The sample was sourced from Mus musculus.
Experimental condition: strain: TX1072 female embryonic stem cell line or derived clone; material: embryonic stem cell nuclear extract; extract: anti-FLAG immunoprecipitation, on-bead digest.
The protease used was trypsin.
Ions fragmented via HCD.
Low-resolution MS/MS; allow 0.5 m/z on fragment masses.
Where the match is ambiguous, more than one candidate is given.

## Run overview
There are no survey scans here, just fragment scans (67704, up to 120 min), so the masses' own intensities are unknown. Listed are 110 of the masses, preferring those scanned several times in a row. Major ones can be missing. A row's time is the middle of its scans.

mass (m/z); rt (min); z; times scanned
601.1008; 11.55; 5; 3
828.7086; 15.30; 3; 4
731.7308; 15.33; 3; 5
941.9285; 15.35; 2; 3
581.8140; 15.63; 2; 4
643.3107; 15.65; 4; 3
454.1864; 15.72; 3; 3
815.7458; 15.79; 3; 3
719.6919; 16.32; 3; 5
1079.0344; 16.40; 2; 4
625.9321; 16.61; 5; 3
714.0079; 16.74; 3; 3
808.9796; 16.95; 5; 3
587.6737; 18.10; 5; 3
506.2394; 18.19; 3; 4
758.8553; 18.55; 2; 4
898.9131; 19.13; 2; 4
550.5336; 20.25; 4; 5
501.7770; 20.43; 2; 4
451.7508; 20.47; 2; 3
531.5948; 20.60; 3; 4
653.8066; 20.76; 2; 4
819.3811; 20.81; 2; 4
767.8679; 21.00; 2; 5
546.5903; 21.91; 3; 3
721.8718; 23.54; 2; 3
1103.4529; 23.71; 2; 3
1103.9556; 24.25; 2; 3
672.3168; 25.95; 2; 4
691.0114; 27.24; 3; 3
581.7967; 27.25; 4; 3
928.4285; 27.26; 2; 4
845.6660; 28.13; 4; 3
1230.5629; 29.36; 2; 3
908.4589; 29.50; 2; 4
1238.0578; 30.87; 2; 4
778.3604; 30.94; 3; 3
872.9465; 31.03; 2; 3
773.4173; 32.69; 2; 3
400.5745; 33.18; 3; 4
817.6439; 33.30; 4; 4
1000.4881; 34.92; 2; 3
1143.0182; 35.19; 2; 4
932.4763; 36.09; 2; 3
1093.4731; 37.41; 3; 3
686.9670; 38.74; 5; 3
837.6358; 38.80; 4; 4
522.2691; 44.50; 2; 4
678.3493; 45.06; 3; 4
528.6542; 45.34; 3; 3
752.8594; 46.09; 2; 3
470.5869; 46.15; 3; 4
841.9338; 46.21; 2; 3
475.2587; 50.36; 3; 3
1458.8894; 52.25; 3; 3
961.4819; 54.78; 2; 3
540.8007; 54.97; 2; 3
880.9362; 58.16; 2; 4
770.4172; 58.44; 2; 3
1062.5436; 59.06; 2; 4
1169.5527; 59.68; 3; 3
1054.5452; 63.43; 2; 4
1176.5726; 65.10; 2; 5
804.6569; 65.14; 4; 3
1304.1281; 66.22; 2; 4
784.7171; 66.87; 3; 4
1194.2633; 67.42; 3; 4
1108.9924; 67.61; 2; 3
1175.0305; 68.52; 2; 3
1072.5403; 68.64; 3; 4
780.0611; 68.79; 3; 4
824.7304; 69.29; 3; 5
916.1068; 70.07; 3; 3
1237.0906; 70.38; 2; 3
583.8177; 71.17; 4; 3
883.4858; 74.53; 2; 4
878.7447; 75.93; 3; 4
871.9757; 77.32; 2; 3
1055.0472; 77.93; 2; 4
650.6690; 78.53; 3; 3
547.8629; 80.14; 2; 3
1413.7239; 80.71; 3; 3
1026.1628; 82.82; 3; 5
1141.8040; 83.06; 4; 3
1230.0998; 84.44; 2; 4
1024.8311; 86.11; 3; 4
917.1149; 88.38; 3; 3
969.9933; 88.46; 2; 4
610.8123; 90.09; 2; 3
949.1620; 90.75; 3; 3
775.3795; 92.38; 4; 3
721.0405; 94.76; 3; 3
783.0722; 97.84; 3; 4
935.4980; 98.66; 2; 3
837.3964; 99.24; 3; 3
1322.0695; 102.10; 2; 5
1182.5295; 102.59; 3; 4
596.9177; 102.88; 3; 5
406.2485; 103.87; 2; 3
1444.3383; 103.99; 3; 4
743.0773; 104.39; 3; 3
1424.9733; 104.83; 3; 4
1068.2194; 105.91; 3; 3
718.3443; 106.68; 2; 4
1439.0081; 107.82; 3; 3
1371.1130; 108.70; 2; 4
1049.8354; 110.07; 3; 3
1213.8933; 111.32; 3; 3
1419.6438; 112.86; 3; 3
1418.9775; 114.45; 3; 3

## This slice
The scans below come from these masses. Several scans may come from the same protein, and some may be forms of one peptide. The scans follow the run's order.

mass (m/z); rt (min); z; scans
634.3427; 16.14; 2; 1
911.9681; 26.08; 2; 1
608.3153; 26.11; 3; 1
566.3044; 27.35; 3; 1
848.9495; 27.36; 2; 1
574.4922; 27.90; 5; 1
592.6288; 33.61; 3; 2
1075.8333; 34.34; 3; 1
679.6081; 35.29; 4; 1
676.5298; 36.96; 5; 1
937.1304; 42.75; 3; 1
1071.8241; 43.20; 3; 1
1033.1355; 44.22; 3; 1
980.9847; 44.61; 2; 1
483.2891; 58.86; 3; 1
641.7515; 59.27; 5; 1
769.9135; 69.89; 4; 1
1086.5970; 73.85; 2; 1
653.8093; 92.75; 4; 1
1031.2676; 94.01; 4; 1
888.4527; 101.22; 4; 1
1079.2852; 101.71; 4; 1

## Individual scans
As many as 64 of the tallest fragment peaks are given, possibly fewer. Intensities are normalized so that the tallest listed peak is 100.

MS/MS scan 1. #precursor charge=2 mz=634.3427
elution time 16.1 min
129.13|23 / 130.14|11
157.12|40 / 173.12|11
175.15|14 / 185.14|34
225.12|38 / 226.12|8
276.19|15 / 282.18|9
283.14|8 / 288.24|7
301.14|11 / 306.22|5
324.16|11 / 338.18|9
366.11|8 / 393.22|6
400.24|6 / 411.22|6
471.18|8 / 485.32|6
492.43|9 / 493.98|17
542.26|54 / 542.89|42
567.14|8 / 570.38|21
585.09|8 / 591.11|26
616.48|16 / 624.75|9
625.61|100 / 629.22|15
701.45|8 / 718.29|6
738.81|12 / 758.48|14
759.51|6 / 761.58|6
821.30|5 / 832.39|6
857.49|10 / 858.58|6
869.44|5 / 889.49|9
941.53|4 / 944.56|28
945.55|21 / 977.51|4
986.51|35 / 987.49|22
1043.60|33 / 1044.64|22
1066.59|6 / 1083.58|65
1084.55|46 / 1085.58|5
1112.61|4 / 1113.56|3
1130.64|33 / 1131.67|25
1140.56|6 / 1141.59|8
Matches: {"HSVSVEVQVQR": "firm, 99%"}
Fragment ions: 175.15 is y1+ | 758.48 is y6+ | 857.49 is y7+ | 944.56 is y8+ | 1043.60 is y9+ | 1130.64 is y10+ | 225.12 is b2+ | 324.16 is b3+ | 411.22 is b4+ | 157.12 is y1-H2O+ | 1112.61 is y10-H2O+ | 306.22 is b3-H2O+ | 393.22 is b4-H2O+ | 625.61 is p-H2O++ | 759.51 is y6+ isotope | 858.58 is y7+ isotope | 945.55 is y8+ isotope | 1044.64 is y9+ isotope | 1131.67 is y10+ isotope

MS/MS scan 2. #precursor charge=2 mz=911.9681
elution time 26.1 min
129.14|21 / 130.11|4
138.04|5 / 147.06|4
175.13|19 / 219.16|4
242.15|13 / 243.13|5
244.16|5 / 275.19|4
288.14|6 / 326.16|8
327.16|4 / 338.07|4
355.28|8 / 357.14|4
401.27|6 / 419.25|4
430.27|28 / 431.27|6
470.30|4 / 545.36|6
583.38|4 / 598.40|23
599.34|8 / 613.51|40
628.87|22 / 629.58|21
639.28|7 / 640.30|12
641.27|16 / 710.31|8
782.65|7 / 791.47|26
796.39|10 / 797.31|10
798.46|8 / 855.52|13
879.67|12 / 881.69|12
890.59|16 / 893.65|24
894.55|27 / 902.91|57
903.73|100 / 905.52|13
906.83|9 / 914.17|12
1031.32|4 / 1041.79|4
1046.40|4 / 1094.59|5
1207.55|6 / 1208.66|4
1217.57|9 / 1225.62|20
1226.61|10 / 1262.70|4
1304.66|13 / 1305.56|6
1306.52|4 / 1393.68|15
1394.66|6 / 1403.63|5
Matches: {"IKIQDSFTSEEDRVR": "firm, 99%"}
Fragment ions: 175.13 is y1+ | 430.27 is y3+ | 545.36 is y4+ | 890.59 is y7+ | 1225.62 is y10+ | 613.51 is y10++ | 791.47 is y13++ | 855.52 is y14++ | 242.15 is b2+ | 355.28 is b3+ | 598.40 is b5+ | 1393.68 is b12+ | 1207.55 is y10-H2O+ | 905.52 is a8+ | 902.91 is p-H2O++ | 431.27 is y3+ isotope | 599.34 is b5+ isotope | 1226.61 is y10+ isotope | 1394.66 is b12+ isotope

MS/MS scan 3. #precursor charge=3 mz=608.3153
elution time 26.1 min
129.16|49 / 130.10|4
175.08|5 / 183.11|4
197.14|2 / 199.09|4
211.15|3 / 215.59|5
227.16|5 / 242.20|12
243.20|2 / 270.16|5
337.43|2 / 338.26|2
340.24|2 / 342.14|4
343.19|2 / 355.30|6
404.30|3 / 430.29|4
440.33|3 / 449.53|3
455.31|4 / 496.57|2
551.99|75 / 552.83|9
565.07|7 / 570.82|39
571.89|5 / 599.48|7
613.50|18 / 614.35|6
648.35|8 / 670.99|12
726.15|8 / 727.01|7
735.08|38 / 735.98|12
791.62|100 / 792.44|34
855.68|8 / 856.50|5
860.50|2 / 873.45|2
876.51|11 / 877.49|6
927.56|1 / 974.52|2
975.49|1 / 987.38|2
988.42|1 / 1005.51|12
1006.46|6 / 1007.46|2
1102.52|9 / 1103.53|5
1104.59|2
The same neutral mass as scan 2, at another charge and at about the same time. Shared peaks include that scan's b2+, b3+, y1+, y3+, y10++, y13++ and y14++.
Matches: {"IKIQDSFTSEEDRVR": "firm, 99%"}
Fragment ions: 175.08 is y1+ | 430.29 is y3+ | 496.57 is y8++ | 613.50 is y10++ | 670.99 is y11++ | 735.08 is y12++ | 791.62 is y13++ | 855.68 is y14++ | 570.82 is y14+++ | 242.20 is b2+ | 355.30 is b3+ | 455.31 is a4+ | 726.15 is y12-H2O++ or y12-NH3++

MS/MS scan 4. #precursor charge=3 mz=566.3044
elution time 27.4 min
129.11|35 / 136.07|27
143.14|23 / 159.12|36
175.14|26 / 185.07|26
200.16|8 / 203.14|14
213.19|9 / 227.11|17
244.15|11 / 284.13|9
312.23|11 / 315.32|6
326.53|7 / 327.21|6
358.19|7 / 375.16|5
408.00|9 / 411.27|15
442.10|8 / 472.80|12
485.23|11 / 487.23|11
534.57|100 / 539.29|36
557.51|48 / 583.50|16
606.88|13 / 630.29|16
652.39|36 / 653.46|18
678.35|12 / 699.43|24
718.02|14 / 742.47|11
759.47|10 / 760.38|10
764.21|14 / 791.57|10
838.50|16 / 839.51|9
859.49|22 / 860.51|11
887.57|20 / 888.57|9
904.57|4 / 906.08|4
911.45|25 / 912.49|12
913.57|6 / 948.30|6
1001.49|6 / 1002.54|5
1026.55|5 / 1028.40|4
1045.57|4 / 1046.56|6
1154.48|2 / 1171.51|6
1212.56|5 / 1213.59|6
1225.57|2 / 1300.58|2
Matches: {"AVAKDPNYWIQVHR": "firm, 99%"}
Fragment ions: 175.14 is y1+ | 312.23 is y2+ | 411.27 is y3+ | 539.29 is y4+ | 652.39 is y5+ | 838.50 is y6+ | 1001.49 is y7+ | 1212.56 is y9+ | 606.88 is y9++ | 764.21 is y12++ | 485.23 is b5+ | 859.49 is b8+ | 1045.57 is b9+ | 678.35 is b7-H2O+ | 143.14 is a2+ | 136.07 is immonium Y | 159.12 is immonium W | 653.46 is y5+ isotope | 839.51 is y6+ isotope | 860.51 is b8+ isotope

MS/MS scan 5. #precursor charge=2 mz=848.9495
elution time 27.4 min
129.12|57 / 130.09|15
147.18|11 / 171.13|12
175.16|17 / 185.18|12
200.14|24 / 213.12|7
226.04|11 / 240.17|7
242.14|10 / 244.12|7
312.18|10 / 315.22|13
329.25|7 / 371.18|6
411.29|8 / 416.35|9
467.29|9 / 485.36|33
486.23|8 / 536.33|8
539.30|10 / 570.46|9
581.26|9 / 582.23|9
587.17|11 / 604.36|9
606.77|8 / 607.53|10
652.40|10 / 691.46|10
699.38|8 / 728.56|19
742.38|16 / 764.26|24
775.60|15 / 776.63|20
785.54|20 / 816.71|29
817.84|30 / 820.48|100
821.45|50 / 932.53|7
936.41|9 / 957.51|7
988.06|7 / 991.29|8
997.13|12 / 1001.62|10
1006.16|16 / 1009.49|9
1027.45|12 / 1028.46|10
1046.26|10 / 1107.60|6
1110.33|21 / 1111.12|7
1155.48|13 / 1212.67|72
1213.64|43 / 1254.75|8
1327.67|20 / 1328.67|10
The same neutral mass as scan 4, at another charge and at about the same time. The peaks in common include scan 4's y1+, y2+, y3+, y4+, y5+, y7+, y9+ and y9++.
Matches: {"AVAKDPNYWIQVHR": "firm, 99%"}
Fragment ions: 175.16 is y1+ | 312.18 is y2+ | 411.29 is y3+ | 539.30 is y4+ | 652.40 is y5+ | 1001.62 is y7+ | 1212.67 is y9+ | 606.77 is y9++ | 1327.67 is y10+ | 728.56 is y11++ | 171.13 is b2+ | 242.14 is b3+ | 485.36 is b5+ | 820.48 is y6-H2O+ | 467.29 is b5-H2O+ | 1027.45 is b9-H2O+ | 486.23 is b5+ isotope | 821.45 is y6-H2O+ isotope | 1213.64 is y9+ isotope | 1328.67 is y10+ isotope

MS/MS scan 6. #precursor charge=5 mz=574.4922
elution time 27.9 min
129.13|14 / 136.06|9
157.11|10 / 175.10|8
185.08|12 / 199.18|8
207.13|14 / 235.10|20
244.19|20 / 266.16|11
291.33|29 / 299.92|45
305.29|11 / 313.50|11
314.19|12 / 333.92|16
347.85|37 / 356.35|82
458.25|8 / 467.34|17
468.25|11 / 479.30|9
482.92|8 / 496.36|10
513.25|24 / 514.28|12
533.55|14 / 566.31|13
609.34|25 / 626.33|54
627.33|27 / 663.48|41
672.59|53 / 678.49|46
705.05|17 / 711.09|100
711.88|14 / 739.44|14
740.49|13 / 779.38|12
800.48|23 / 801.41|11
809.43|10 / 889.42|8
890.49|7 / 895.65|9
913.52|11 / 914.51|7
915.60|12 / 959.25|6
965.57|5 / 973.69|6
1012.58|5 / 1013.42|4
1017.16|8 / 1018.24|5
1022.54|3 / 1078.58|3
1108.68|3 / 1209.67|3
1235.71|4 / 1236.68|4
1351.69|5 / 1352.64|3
Matches: unknown

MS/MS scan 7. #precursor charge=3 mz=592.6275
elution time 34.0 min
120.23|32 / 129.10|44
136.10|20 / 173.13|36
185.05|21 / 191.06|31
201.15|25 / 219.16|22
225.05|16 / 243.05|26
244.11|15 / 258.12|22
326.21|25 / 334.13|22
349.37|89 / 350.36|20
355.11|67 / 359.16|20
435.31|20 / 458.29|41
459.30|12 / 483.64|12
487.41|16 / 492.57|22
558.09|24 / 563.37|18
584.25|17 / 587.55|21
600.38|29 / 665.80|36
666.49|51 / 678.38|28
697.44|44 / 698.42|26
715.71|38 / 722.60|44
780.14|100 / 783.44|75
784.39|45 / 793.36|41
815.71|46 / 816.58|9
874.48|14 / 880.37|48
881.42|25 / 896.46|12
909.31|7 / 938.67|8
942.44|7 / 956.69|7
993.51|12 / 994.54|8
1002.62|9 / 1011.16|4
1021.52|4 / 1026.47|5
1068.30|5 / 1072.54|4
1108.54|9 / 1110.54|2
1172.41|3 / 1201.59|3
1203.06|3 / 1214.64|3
Matches: {"KESLPLDLSDDQSNSK": "firm, 99%"}
Fragment ions: 435.31 is y4+ | 563.37 is y5+ | 678.38 is y6+ | 793.36 is y7+ | 880.37 is y8+ | 993.51 is y9+ | 1108.54 is y10+ | 258.12 is b2+ | 173.13 is b3++ | 458.29 is b4+ | 783.44 is b7+ | 896.46 is b8+ | 492.57 is b9++ | 815.71 is b15++ | 129.10 is y1-H2O+ | 459.30 is b4+ isotope | 784.39 is b7+ isotope | 881.42 is y8+ isotope | 994.54 is y9+ isotope

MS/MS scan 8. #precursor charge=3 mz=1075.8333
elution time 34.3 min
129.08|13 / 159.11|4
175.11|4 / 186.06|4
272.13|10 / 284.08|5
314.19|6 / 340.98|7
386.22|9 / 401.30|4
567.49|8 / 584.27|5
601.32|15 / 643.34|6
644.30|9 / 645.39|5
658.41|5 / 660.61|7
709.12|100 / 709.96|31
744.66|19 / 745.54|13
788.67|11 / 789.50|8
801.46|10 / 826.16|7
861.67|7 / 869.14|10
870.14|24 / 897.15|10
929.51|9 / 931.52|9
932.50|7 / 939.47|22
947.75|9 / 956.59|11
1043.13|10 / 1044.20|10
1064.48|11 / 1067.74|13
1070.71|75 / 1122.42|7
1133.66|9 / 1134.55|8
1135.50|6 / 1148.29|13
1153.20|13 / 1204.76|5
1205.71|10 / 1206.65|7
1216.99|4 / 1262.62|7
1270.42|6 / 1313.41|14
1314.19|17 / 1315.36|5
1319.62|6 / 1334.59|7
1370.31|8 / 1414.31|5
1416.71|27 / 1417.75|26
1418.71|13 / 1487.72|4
Matches: {"KNASSISQDSWEQNYAPGEGFQSAKENPR": "firm, 99%"}
Fragment ions: 175.11 is y1+ | 272.13 is y2+ | 386.22 is y3+ | 643.34 is y5+ | 801.46 is y7+ | 929.51 is y8+ | 1133.66 is y10+ | 567.49 is y10++ | 1262.62 is y11+ | 1319.62 is y12+ | 1416.71 is y13+ | 709.12 is y13++ | 1487.72 is y14+ | 744.66 is y14++ | 826.16 is y15++ | 1148.29 is y20++ | 1205.71 is y21++ | 1313.41 is y23++ | 314.19 is b3+ | 601.32 is b6+ | 931.52 is b9+ | 788.67 is b14++ | 870.14 is b15++ | 584.27 is b6-NH3+ | 159.11 is immonium W | 1134.55 is y10+ isotope | 1417.75 is y13+ isotope

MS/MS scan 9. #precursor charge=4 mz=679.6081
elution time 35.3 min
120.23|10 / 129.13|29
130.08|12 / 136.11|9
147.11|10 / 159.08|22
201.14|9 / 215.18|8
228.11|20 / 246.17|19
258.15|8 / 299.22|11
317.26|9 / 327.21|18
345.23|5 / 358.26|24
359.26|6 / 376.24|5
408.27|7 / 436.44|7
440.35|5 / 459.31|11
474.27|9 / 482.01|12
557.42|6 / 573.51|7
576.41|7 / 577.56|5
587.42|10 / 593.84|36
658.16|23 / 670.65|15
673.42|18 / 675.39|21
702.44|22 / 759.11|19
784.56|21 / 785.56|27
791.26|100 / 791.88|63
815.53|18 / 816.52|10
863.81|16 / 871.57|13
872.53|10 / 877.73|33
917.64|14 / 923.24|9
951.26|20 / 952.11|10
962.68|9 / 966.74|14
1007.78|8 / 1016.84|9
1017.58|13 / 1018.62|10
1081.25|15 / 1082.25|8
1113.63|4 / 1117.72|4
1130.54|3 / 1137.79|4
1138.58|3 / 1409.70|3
Matches: {"TGSVPLKTPARESEGGWFIDKTPGGK": "firm, 99%"}
Fragment ions: 147.11 is y1+ | 358.26 is y4+ | 459.31 is y5+ | 587.42 is y6+ | 702.44 is y7+ | 815.53 is y8+ | 408.27 is y8++ | 962.68 is y9+ | 482.01 is y9++ | 966.74 is y18++ | 1081.25 is y20++ | 1137.79 is y21++ | 759.11 is y21+++ | 791.26 is y22+++ | 246.17 is b3+ | 345.23 is b4+ | 877.73 is b17++ | 951.26 is b18++ | 1007.78 is b19++ | 129.13 is y1-H2O+ | 228.11 is b3-H2O+ | 327.21 is b4-H2O+ | 317.26 is a4+ | 784.56 is b8+ or b16++ | 675.39 is p-H2O++++ | 120.23 is immonium F | 359.26 is y4+ isotope | 816.52 is y8+ isotope

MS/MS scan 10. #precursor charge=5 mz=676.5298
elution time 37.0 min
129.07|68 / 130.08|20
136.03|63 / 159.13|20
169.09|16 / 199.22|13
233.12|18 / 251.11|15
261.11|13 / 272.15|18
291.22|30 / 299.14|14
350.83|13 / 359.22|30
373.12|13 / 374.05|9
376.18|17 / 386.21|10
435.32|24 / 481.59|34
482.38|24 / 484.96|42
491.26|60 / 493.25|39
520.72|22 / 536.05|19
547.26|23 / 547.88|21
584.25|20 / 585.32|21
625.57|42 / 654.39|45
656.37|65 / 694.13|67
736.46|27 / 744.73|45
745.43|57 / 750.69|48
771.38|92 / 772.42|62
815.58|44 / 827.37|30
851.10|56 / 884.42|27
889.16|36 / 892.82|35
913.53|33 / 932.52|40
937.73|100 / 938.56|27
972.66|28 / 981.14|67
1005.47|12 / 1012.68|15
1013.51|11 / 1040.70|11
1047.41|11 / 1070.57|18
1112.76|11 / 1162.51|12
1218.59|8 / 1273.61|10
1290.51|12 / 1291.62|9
Matches: {"QGLLDKHGKPTDNTPATWKQDYIDYSDSGK": "good, 90%"}
Fragment ions: 291.22 is y3+ | 493.25 is y5+ | 656.37 is y6+ | 771.38 is y7+ | 386.21 is y7++ | 884.42 is y8+ | 1047.41 is y9+ | 1162.51 is y10+ | 1290.51 is y11+ | 889.16 is y15++ | 937.73 is y16++ | 625.57 is y16+++ | 299.14 is b3+ | 981.14 is b18++ | 654.39 is b18+++ | 129.07 is y1-H2O+ | 169.09 is b2-NH3+ | 1273.61 is y11-NH3+ or b12-NH3+ | 136.03 is immonium Y | 159.13 is immonium W | 1291.62 is y11+ isotope

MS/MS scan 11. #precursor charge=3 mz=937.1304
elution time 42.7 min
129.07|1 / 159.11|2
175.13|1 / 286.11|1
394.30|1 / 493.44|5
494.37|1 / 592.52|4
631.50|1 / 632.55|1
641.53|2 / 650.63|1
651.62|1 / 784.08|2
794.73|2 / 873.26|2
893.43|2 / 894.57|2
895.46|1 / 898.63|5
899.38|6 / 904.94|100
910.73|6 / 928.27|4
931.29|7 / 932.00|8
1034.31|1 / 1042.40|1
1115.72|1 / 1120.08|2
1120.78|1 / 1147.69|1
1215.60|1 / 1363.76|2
Matches: {"RISHSLYSGIEGLDES[+79.9663]PTRNAALSR": "fair, 80%", "anything else": "speculative, 20%"}
Fragment ions: 493.44 is y9++ | 592.52 is y11-H3PO4++ | 928.27 is y18-H3PO4++ | 931.29 is p-H2O+++

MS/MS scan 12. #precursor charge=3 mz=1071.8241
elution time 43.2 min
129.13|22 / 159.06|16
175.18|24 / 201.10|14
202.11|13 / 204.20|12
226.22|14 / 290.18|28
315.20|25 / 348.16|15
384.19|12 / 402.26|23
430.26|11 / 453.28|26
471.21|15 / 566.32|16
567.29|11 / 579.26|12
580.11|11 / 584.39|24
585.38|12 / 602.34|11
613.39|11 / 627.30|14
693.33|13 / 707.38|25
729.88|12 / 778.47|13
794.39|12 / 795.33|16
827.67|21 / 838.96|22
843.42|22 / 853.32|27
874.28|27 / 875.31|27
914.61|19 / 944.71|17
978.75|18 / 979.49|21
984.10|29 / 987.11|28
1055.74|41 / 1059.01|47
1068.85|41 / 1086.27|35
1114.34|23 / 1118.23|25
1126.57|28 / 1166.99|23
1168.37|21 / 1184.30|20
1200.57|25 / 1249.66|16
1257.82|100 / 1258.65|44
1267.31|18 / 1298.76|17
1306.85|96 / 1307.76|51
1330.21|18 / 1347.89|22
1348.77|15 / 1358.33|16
Matches: {"NSLSSLPTYSTGGAEPTTNS[+79.9663]PGGHLPSHGPGR": "tentative, 60%", "NSLSSLPTY[+79.9663]STGGAEPTTNSPGGHLPSHGPGR": "speculative, 10%", "anything else": "speculative, 30%"}
Fragment ions for the leading candidate: 175.18 is y1+ | 707.38 is y7+ | 1306.85 is y26++ | 315.20 is b3+ | 402.26 is b4+ | 602.34 is b6+ | 384.19 is b4-H2O+ | 471.21 is b5-H2O+ | 584.39 is b6-H2O+ | 1257.82 is y26-H3PO4++ or y25++ | 585.38 is b6-H2O+ isotope

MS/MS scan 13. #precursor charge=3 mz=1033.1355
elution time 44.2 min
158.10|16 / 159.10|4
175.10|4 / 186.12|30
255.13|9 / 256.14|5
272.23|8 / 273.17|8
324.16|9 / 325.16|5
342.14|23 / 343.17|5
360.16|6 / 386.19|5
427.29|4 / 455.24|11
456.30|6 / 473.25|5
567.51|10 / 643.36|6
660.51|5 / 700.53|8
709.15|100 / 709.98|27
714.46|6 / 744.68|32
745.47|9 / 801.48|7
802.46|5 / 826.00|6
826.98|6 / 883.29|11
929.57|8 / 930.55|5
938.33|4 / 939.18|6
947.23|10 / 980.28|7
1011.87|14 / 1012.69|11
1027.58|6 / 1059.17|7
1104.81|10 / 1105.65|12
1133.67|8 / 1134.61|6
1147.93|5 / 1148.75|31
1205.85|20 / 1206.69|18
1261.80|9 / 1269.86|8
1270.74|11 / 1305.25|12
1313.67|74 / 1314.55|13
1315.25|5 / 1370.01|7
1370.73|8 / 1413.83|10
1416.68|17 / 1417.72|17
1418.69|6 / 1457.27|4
Compared with scan 8, this peptide measures about 128.09 Da lighter. Recurring here: scan 8's y10+, y10++, y13+, y13++, y14++, y15++, y20++ and y21++. Moved by the same mass: that scan's b3+ to 186.12 (b2+ here), b6+ to 473.25 (b5+ here).
Matches: {"NASSISQDSWEQNYAPGEGFQSAKENPR": "firm, 99%"}
Fragment ions: 175.10 is y1+ | 272.23 is y2+ | 386.19 is y3+ | 643.36 is y5+ | 714.46 is y6+ | 801.48 is y7+ | 929.57 is y8+ | 1133.67 is y10+ | 567.51 is y10++ | 1416.68 is y13+ | 709.15 is y13++ | 744.68 is y14++ | 826.00 is y15++ | 883.29 is y16++ | 947.23 is y17++ | 1104.81 is y19++ | 1147.93 is y20++ | 1205.85 is y21++ | 1269.86 is y22++ | 186.12 is b2+ | 273.17 is b3+ | 360.16 is b4+ | 473.25 is b5+ | 1413.83 is b26++ | 342.14 is b4-H2O+ | 455.24 is b5-H2O+ | 158.10 is a2+ or y1-NH3+ | 255.13 is b3-H2O+ or y2-NH3+ | 1011.87 is y18++ or b19++ | 930.55 is y8+ isotope | 1134.61 is y10+ isotope | 1417.72 is y13+ isotope

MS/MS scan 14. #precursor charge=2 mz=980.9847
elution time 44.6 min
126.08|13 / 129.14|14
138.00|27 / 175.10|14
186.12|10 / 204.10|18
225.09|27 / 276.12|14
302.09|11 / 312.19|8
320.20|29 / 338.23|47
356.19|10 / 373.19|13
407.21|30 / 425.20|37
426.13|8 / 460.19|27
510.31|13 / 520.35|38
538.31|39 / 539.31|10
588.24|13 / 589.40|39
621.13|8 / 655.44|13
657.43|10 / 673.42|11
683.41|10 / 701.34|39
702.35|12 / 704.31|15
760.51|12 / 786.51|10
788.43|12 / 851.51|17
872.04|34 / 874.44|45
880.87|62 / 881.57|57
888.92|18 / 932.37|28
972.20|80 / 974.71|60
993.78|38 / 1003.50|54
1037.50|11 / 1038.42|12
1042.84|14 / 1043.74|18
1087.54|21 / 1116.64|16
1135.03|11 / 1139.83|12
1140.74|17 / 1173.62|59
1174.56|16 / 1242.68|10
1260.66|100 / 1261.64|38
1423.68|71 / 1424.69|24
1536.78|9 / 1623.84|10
Matches: {"ISHSLYSGIEGLDESPTR": "firm, 99%"}
Fragment ions: 175.10 is y1+ | 276.12 is y2+ | 373.19 is y3+ | 460.19 is y4+ | 589.40 is y5+ | 704.31 is y6+ | 874.44 is y8+ | 1003.50 is y9+ | 1116.64 is y10+ | 1173.62 is y11+ | 1260.66 is y12+ | 1423.68 is y13+ | 1536.78 is y14+ | 1623.84 is y15+ | 880.87 is y16++ | 338.23 is b3+ | 425.20 is b4+ | 538.31 is b5+ | 701.34 is b6+ | 788.43 is b7+ | 1087.54 is b10+ | 356.19 is y3-NH3+ | 1242.68 is y12-H2O+ | 872.04 is y16-H2O++ | 320.20 is b3-H2O+ | 407.21 is b4-H2O+ | 520.35 is b5-H2O+ | 683.41 is b6-H2O+ | 510.31 is a5+ | 673.42 is a6+ | 972.20 is p-H2O++ | 426.13 is b4+ isotope | 539.31 is b5+ isotope | 702.35 is b6+ isotope | 1174.56 is y11+ isotope | 1261.64 is y12+ isotope | 1424.69 is y13+ isotope

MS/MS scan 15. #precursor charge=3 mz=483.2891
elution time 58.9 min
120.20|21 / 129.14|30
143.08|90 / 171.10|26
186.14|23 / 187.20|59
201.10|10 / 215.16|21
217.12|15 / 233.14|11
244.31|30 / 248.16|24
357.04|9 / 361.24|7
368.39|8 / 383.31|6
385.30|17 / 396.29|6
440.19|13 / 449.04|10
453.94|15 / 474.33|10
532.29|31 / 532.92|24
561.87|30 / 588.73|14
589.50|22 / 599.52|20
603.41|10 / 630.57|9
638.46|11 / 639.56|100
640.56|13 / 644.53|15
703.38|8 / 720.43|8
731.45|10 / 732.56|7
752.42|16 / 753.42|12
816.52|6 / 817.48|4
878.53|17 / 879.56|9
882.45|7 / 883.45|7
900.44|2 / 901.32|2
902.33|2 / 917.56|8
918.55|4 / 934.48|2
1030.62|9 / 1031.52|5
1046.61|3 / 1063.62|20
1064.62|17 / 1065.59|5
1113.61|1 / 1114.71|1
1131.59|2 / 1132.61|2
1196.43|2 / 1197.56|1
Matches: {"AVTLGQFKELLTK": "firm, 99%"}
Fragment ions: 248.16 is y2+ | 361.24 is y3+ | 474.33 is y4+ | 603.41 is y5+ | 731.45 is y6+ | 878.53 is y7+ | 440.19 is y7++ | 1063.62 is y9+ | 532.29 is y9++ | 588.73 is y10++ | 639.56 is y11++ | 171.10 is b2+ | 385.30 is b4+ | 129.14 is y1-H2O+ | 1046.61 is y9-NH3+ | 630.57 is y11-H2O++ | 143.08 is a2+ | 244.31 is a3+ or y6+++ | 120.20 is immonium F | 879.56 is y7+ isotope | 1064.62 is y9+ isotope

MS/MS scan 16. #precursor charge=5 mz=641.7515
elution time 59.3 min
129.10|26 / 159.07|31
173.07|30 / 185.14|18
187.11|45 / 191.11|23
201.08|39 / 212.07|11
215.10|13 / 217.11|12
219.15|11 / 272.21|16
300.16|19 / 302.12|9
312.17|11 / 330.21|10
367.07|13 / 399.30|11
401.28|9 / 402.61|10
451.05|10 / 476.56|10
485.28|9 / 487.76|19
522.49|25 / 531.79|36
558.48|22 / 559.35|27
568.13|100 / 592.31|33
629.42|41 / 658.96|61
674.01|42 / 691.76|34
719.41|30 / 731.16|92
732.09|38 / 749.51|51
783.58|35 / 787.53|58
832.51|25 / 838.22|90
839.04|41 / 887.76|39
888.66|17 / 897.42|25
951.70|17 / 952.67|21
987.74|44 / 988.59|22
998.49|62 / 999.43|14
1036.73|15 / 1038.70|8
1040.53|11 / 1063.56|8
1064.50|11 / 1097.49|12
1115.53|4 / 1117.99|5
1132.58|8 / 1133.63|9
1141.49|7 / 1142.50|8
Matches: {"KSSSLESLQTAVAEVTLNGNIPFHRPRPR": "firm, 99%"}
Fragment ions: 272.21 is y2+ | 674.01 is y11++ | 731.16 is y12++ | 787.53 is y13++ | 838.22 is y14++ | 559.35 is y14+++ | 887.76 is y15++ | 592.31 is y15+++ | 987.74 is y17++ | 658.96 is y17+++ | 691.76 is y18+++ | 749.51 is y20+++ | 719.41 is b7+ | 832.51 is b8+ | 1132.58 is b11+ | 485.28 is b5-H2O+ | 1115.53 is b11-NH3+

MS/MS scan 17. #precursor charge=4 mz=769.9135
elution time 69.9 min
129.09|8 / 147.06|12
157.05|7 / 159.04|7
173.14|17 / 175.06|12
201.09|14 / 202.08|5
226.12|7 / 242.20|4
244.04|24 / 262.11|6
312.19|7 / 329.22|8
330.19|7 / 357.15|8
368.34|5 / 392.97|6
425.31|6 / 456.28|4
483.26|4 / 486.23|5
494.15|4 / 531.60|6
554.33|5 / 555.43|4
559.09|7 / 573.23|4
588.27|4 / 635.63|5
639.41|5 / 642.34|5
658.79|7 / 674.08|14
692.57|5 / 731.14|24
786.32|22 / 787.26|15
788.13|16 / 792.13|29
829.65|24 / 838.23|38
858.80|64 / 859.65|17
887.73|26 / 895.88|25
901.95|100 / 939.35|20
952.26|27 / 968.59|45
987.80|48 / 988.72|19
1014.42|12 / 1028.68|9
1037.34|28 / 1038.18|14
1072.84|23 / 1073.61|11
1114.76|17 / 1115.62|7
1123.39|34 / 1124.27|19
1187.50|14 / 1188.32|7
Against scan 16, this peptide measures about 128.10 Da lighter. Recurring here: scan 16's y11++, y12++, y14++, y14+++, y15++ and y17++.
Matches: {"SSSLESLQTAVAEVTLNGNIPFHRPRPR": "firm, 99%"}
Fragment ions: 483.26 is y7++ | 674.08 is y11++ | 731.14 is y12++ | 838.23 is y14++ | 559.09 is y14+++ | 887.73 is y15++ | 952.26 is y16++ | 987.80 is y17++ | 1037.34 is y18++ | 1072.84 is y19++ | 1123.39 is y20++ | 1187.50 is y21++ | 792.13 is y21+++ | 858.80 is y23+++ | 901.95 is y24+++ | 939.35 is y25+++ | 262.11 is b3+ | 244.04 is b3-H2O+ | 357.15 is b4-H2O+ | 486.23 is b5-H2O+ | 573.23 is b6-H2O+ | 147.06 is a2+ | 175.06 is y1+ or b2+ | 829.65 is y22+++ or y14-NH3++ | 968.59 is y26+++ or b27+++

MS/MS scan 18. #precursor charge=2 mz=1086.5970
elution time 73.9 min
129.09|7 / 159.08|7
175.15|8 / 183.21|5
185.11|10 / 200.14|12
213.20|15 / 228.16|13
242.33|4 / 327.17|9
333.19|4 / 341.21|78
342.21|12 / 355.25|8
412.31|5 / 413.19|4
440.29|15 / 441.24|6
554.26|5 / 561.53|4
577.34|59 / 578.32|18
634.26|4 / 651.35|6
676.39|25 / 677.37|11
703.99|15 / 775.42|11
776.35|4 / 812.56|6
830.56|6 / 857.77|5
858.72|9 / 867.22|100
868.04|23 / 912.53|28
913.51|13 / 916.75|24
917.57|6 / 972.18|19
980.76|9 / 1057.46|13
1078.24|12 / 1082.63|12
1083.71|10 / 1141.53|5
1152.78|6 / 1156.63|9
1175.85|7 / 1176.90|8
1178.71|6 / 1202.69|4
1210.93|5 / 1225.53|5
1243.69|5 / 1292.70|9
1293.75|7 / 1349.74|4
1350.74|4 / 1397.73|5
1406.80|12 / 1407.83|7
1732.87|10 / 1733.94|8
Matches: {"LVQVPNDGGPLGIHVVPFSAR": "firm, 99%"}
Fragment ions: 175.15 is y1+ | 333.19 is y3+ | 577.34 is y5+ | 676.39 is y6+ | 775.42 is y7+ | 912.53 is y8+ | 1082.63 is y10+ | 1292.70 is y12+ | 1349.74 is y13+ | 1406.80 is y14+ | 703.99 is y14++ | 1732.87 is y17+ | 867.22 is y17++ | 916.75 is y18++ | 980.76 is y19++ | 213.20 is b2+ | 341.21 is b3+ | 440.29 is b4+ | 651.35 is b6+ | 1397.73 is b14+ | 228.16 is y2-H2O+ | 1178.71 is y11-NH3+ | 634.26 is b6-NH3+ | 1243.69 is b13-NH3+ | 185.11 is a2+ | 412.31 is a4+ | 578.32 is y5+ isotope | 677.37 is y6+ isotope | 776.35 is y7+ isotope | 913.51 is y8+ isotope | 1083.71 is y10+ isotope | 1293.75 is y12+ isotope | 1350.74 is y13+ isotope | 1407.83 is y14+ isotope | 1733.94 is y17+ isotope

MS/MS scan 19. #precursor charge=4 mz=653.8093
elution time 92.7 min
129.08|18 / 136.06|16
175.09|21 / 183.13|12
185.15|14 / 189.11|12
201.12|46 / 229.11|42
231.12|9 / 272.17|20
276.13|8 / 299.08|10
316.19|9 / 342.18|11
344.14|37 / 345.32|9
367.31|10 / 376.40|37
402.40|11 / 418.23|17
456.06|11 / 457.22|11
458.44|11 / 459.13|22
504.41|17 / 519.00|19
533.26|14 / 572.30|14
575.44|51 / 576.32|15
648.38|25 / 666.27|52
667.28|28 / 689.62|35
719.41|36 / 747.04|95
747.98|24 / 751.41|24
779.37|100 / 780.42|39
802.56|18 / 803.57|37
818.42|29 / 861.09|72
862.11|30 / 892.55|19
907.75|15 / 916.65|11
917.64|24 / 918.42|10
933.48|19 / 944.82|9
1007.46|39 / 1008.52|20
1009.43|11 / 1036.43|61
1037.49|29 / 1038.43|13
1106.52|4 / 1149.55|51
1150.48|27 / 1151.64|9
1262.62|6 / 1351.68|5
Matches: {"LEHGDGGILDLDDILCDVADDKDR": "firm, 99%"}
Fragment ions: 175.09 is y1+ | 418.23 is y3+ | 533.26 is y4+ | 648.38 is y5+ | 719.41 is y6+ | 818.42 is y7+ | 933.48 is y8+ | 1036.43 is y9+ | 519.00 is y9++ | 1149.55 is y10+ | 575.44 is y10++ | 1262.62 is y11+ | 689.62 is y12++ | 747.04 is y13++ | 803.57 is y14++ | 861.09 is y15++ | 917.64 is y16++ | 666.27 is b7+ | 779.37 is b8+ | 892.55 is b9+ | 1007.46 is b10+ | 504.41 is b10++ | 272.17 is y2-H2O+ | 751.41 is a8+ | 667.28 is b7+ isotope | 780.42 is b8+ isotope | 1008.52 is b10+ isotope | 1037.49 is y9+ isotope | 1150.48 is y10+ isotope

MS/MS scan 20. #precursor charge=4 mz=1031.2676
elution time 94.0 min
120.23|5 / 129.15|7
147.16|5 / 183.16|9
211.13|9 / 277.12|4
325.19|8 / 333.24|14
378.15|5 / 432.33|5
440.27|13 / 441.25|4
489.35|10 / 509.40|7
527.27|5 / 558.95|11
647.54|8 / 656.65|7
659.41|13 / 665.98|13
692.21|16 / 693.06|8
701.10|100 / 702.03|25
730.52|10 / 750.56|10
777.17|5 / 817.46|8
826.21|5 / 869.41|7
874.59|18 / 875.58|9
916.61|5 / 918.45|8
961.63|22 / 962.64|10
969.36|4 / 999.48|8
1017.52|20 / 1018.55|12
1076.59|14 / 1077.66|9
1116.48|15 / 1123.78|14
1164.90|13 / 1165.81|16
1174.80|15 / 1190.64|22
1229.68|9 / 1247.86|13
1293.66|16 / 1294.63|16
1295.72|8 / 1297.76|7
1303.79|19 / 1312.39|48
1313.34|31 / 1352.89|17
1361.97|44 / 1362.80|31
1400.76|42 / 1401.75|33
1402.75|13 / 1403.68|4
Matches: {"ETKAEDEDVVLTPDGTREFLTFEVPLNDSGSAGLGVSVK": "firm, 99%"}
Fragment ions: 147.16 is y1+ | 333.24 is y3+ | 432.33 is y4+ | 489.35 is y5+ | 659.41 is y7+ | 730.52 is y8+ | 817.46 is y9+ | 874.59 is y10+ | 961.63 is y11+ | 1076.59 is y12+ | 1190.64 is y13+ | 1303.79 is y14+ | 1400.76 is y15+ | 701.10 is y15++ | 750.56 is y16++ | 918.45 is b8+ | 1017.52 is b9+ | 509.40 is b9++ | 1116.48 is b10+ | 558.95 is b10++ | 1229.68 is b11+ | 665.98 is b12++ | 1123.78 is b20++ | 1247.86 is b22++ | 1312.39 is b23++ | 1361.97 is b24++ | 129.15 is y1-H2O+ | 999.48 is b9-H2O+ | 1352.89 is b24-H2O++ | 120.23 is immonium F | 875.58 is y10+ isotope | 962.64 is y11+ isotope | 1018.55 is b9+ isotope | 1077.66 is y12+ isotope | 1401.75 is y15+ isotope

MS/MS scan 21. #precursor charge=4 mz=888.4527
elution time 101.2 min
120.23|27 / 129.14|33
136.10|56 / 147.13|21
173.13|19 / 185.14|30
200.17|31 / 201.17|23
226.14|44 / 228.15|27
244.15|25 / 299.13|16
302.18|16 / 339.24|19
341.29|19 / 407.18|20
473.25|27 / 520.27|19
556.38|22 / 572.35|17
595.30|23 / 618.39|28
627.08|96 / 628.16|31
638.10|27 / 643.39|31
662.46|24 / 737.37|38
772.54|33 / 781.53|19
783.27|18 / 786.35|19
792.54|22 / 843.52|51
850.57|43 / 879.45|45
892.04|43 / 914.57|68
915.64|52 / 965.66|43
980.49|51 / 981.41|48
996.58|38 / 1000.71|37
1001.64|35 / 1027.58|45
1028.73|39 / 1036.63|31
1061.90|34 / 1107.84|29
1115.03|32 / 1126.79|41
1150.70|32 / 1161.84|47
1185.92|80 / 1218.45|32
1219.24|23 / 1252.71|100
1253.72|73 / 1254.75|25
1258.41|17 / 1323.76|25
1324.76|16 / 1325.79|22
Matches: {"QDYIDYSDSGKNTLVTEAVQAPQLAAEAVNVIK": "firm, 99%"}
Fragment ions: 147.13 is y1+ | 473.25 is y4+ | 572.35 is y5+ | 643.39 is y6+ | 772.54 is y7+ | 843.52 is y8+ | 914.57 is y9+ | 1027.58 is y10+ | 1252.71 is y12+ | 627.08 is y12++ | 1323.76 is y13+ | 662.46 is y13++ | 244.15 is b2+ | 407.18 is b3+ | 520.27 is b4+ | 850.57 is b15++ | 965.66 is b17++ | 129.14 is y1-H2O+ | 341.29 is y3-H2O+ | 226.14 is b2-H2O+ | 136.10 is immonium Y | 1253.72 is y12+ isotope | 1324.76 is y13+ isotope

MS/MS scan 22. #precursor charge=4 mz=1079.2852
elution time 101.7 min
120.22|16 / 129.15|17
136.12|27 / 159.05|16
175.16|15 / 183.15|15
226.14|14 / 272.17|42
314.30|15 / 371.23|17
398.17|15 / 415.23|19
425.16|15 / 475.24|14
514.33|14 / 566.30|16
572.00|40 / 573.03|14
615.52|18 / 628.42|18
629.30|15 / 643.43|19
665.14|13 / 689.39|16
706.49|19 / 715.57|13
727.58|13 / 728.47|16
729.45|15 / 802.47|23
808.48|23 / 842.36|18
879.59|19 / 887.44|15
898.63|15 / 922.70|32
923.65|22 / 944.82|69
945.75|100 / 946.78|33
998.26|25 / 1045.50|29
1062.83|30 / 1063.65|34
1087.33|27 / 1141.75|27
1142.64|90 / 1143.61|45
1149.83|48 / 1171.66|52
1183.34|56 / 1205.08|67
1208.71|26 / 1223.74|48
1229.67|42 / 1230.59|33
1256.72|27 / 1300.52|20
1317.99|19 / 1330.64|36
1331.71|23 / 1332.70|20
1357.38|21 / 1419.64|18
Matches: {"GGHTNVVSYLLDYPNNVLSVPTTDVSQLTSPSQDESQVPR": "good, 90%"}
Fragment ions: 175.16 is y1+ | 272.17 is y2+ | 371.23 is y3+ | 715.57 is y6+ | 1045.50 is y9+ | 1142.64 is y10+ | 1229.67 is y11+ | 615.52 is y11++ | 1330.64 is y12+ | 879.59 is y16++ | 566.30 is b6+ | 1141.75 is b11+ | 1256.72 is b12+ | 1419.64 is b13+ | 922.70 is b17++ | 887.44 is a9+ | 136.12 is immonium Y | 1143.61 is y10+ isotope | 1230.59 is y11+ isotope | 1331.71 is y12+ isotope

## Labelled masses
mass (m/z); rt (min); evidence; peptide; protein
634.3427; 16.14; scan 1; HSVSVEVQVQR; Pard3
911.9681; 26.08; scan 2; IKIQDSFTSEEDRVR; Pard3
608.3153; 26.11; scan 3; IKIQDSFTSEEDRVR; Pard3
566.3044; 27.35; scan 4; AVAKDPNYWIQVHR; Pard3
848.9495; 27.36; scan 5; AVAKDPNYWIQVHR; Pard3
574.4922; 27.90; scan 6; unknown; -
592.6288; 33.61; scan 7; KESLPLDLSDDQSNSK; Nvl
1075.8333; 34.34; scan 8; KNASSISQDSWEQNYAPGEGFQSAKENPR; Pard3
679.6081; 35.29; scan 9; TGSVPLKTPARESEGGWFIDKTPGGK; Nvl
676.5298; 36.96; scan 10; QGLLDKHGKPTDNTPATWKQDYIDYSDSGK; Dkc1
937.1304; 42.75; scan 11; RISHSLYSGIEGLDES[+79.9663]PTRNAALSR (uncertain); Pard3, if the peptide is right
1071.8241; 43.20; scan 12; NSLSSLPTYSTGGAEPTTNS[+79.9663]PGGHLPSHGPGR (uncertain); Lzts2, if the peptide is right
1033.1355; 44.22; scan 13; NASSISQDSWEQNYAPGEGFQSAKENPR; Pard3
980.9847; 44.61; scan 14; ISHSLYSGIEGLDESPTR; Pard3
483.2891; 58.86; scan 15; AVTLGQFKELLTK; Axin1
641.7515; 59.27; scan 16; KSSSLESLQTAVAEVTLNGNIPFHRPRPR; Pard3
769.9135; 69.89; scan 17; SSSLESLQTAVAEVTLNGNIPFHRPRPR; Pard3
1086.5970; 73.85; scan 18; LVQVPNDGGPLGIHVVPFSAR; Pard3
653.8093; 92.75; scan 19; LEHGDGGILDLDDILCDVADDKDR; Pard3
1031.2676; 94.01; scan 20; ETKAEDEDVVLTPDGTREFLTFEVPLNDSGSAGLGVSVK; Pard3
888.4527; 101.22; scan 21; QDYIDYSDSGKNTLVTEAVQAPQLAAEAVNVIK; Dkc1
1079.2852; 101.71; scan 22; GGHTNVVSYLLDYPNNVLSVPTTDVSQLTSPSQDESQVPR; Ankhd1

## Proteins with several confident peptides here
- Scans 1, 2, 3, 4, 5, 8, 13, 14, 16, 17, 18, 19 and 20: 11 peptides of Partitioning defective 3 homolog (Pard3, Q99NH2). These scans cover residues 37-74, 274-294, 568-606, 714-731, 882-910, 1037-1051, 1189-1199 and 1224-1252 of its 1333 residues. Scan 11 may belong here too.
- Scans 7 and 9: 2 peptides of Nuclear valosin-containing protein-like (Nvl, Q9DBY8). These scans cover residues 156-197 of its 855 residues.
- Scans 10 and 21: 2 peptides of H/ACA ribonucleoprotein complex subunit DKC1 (Dkc1, Q9ESX5). These scans cover residues 395-446 of its 509 residues.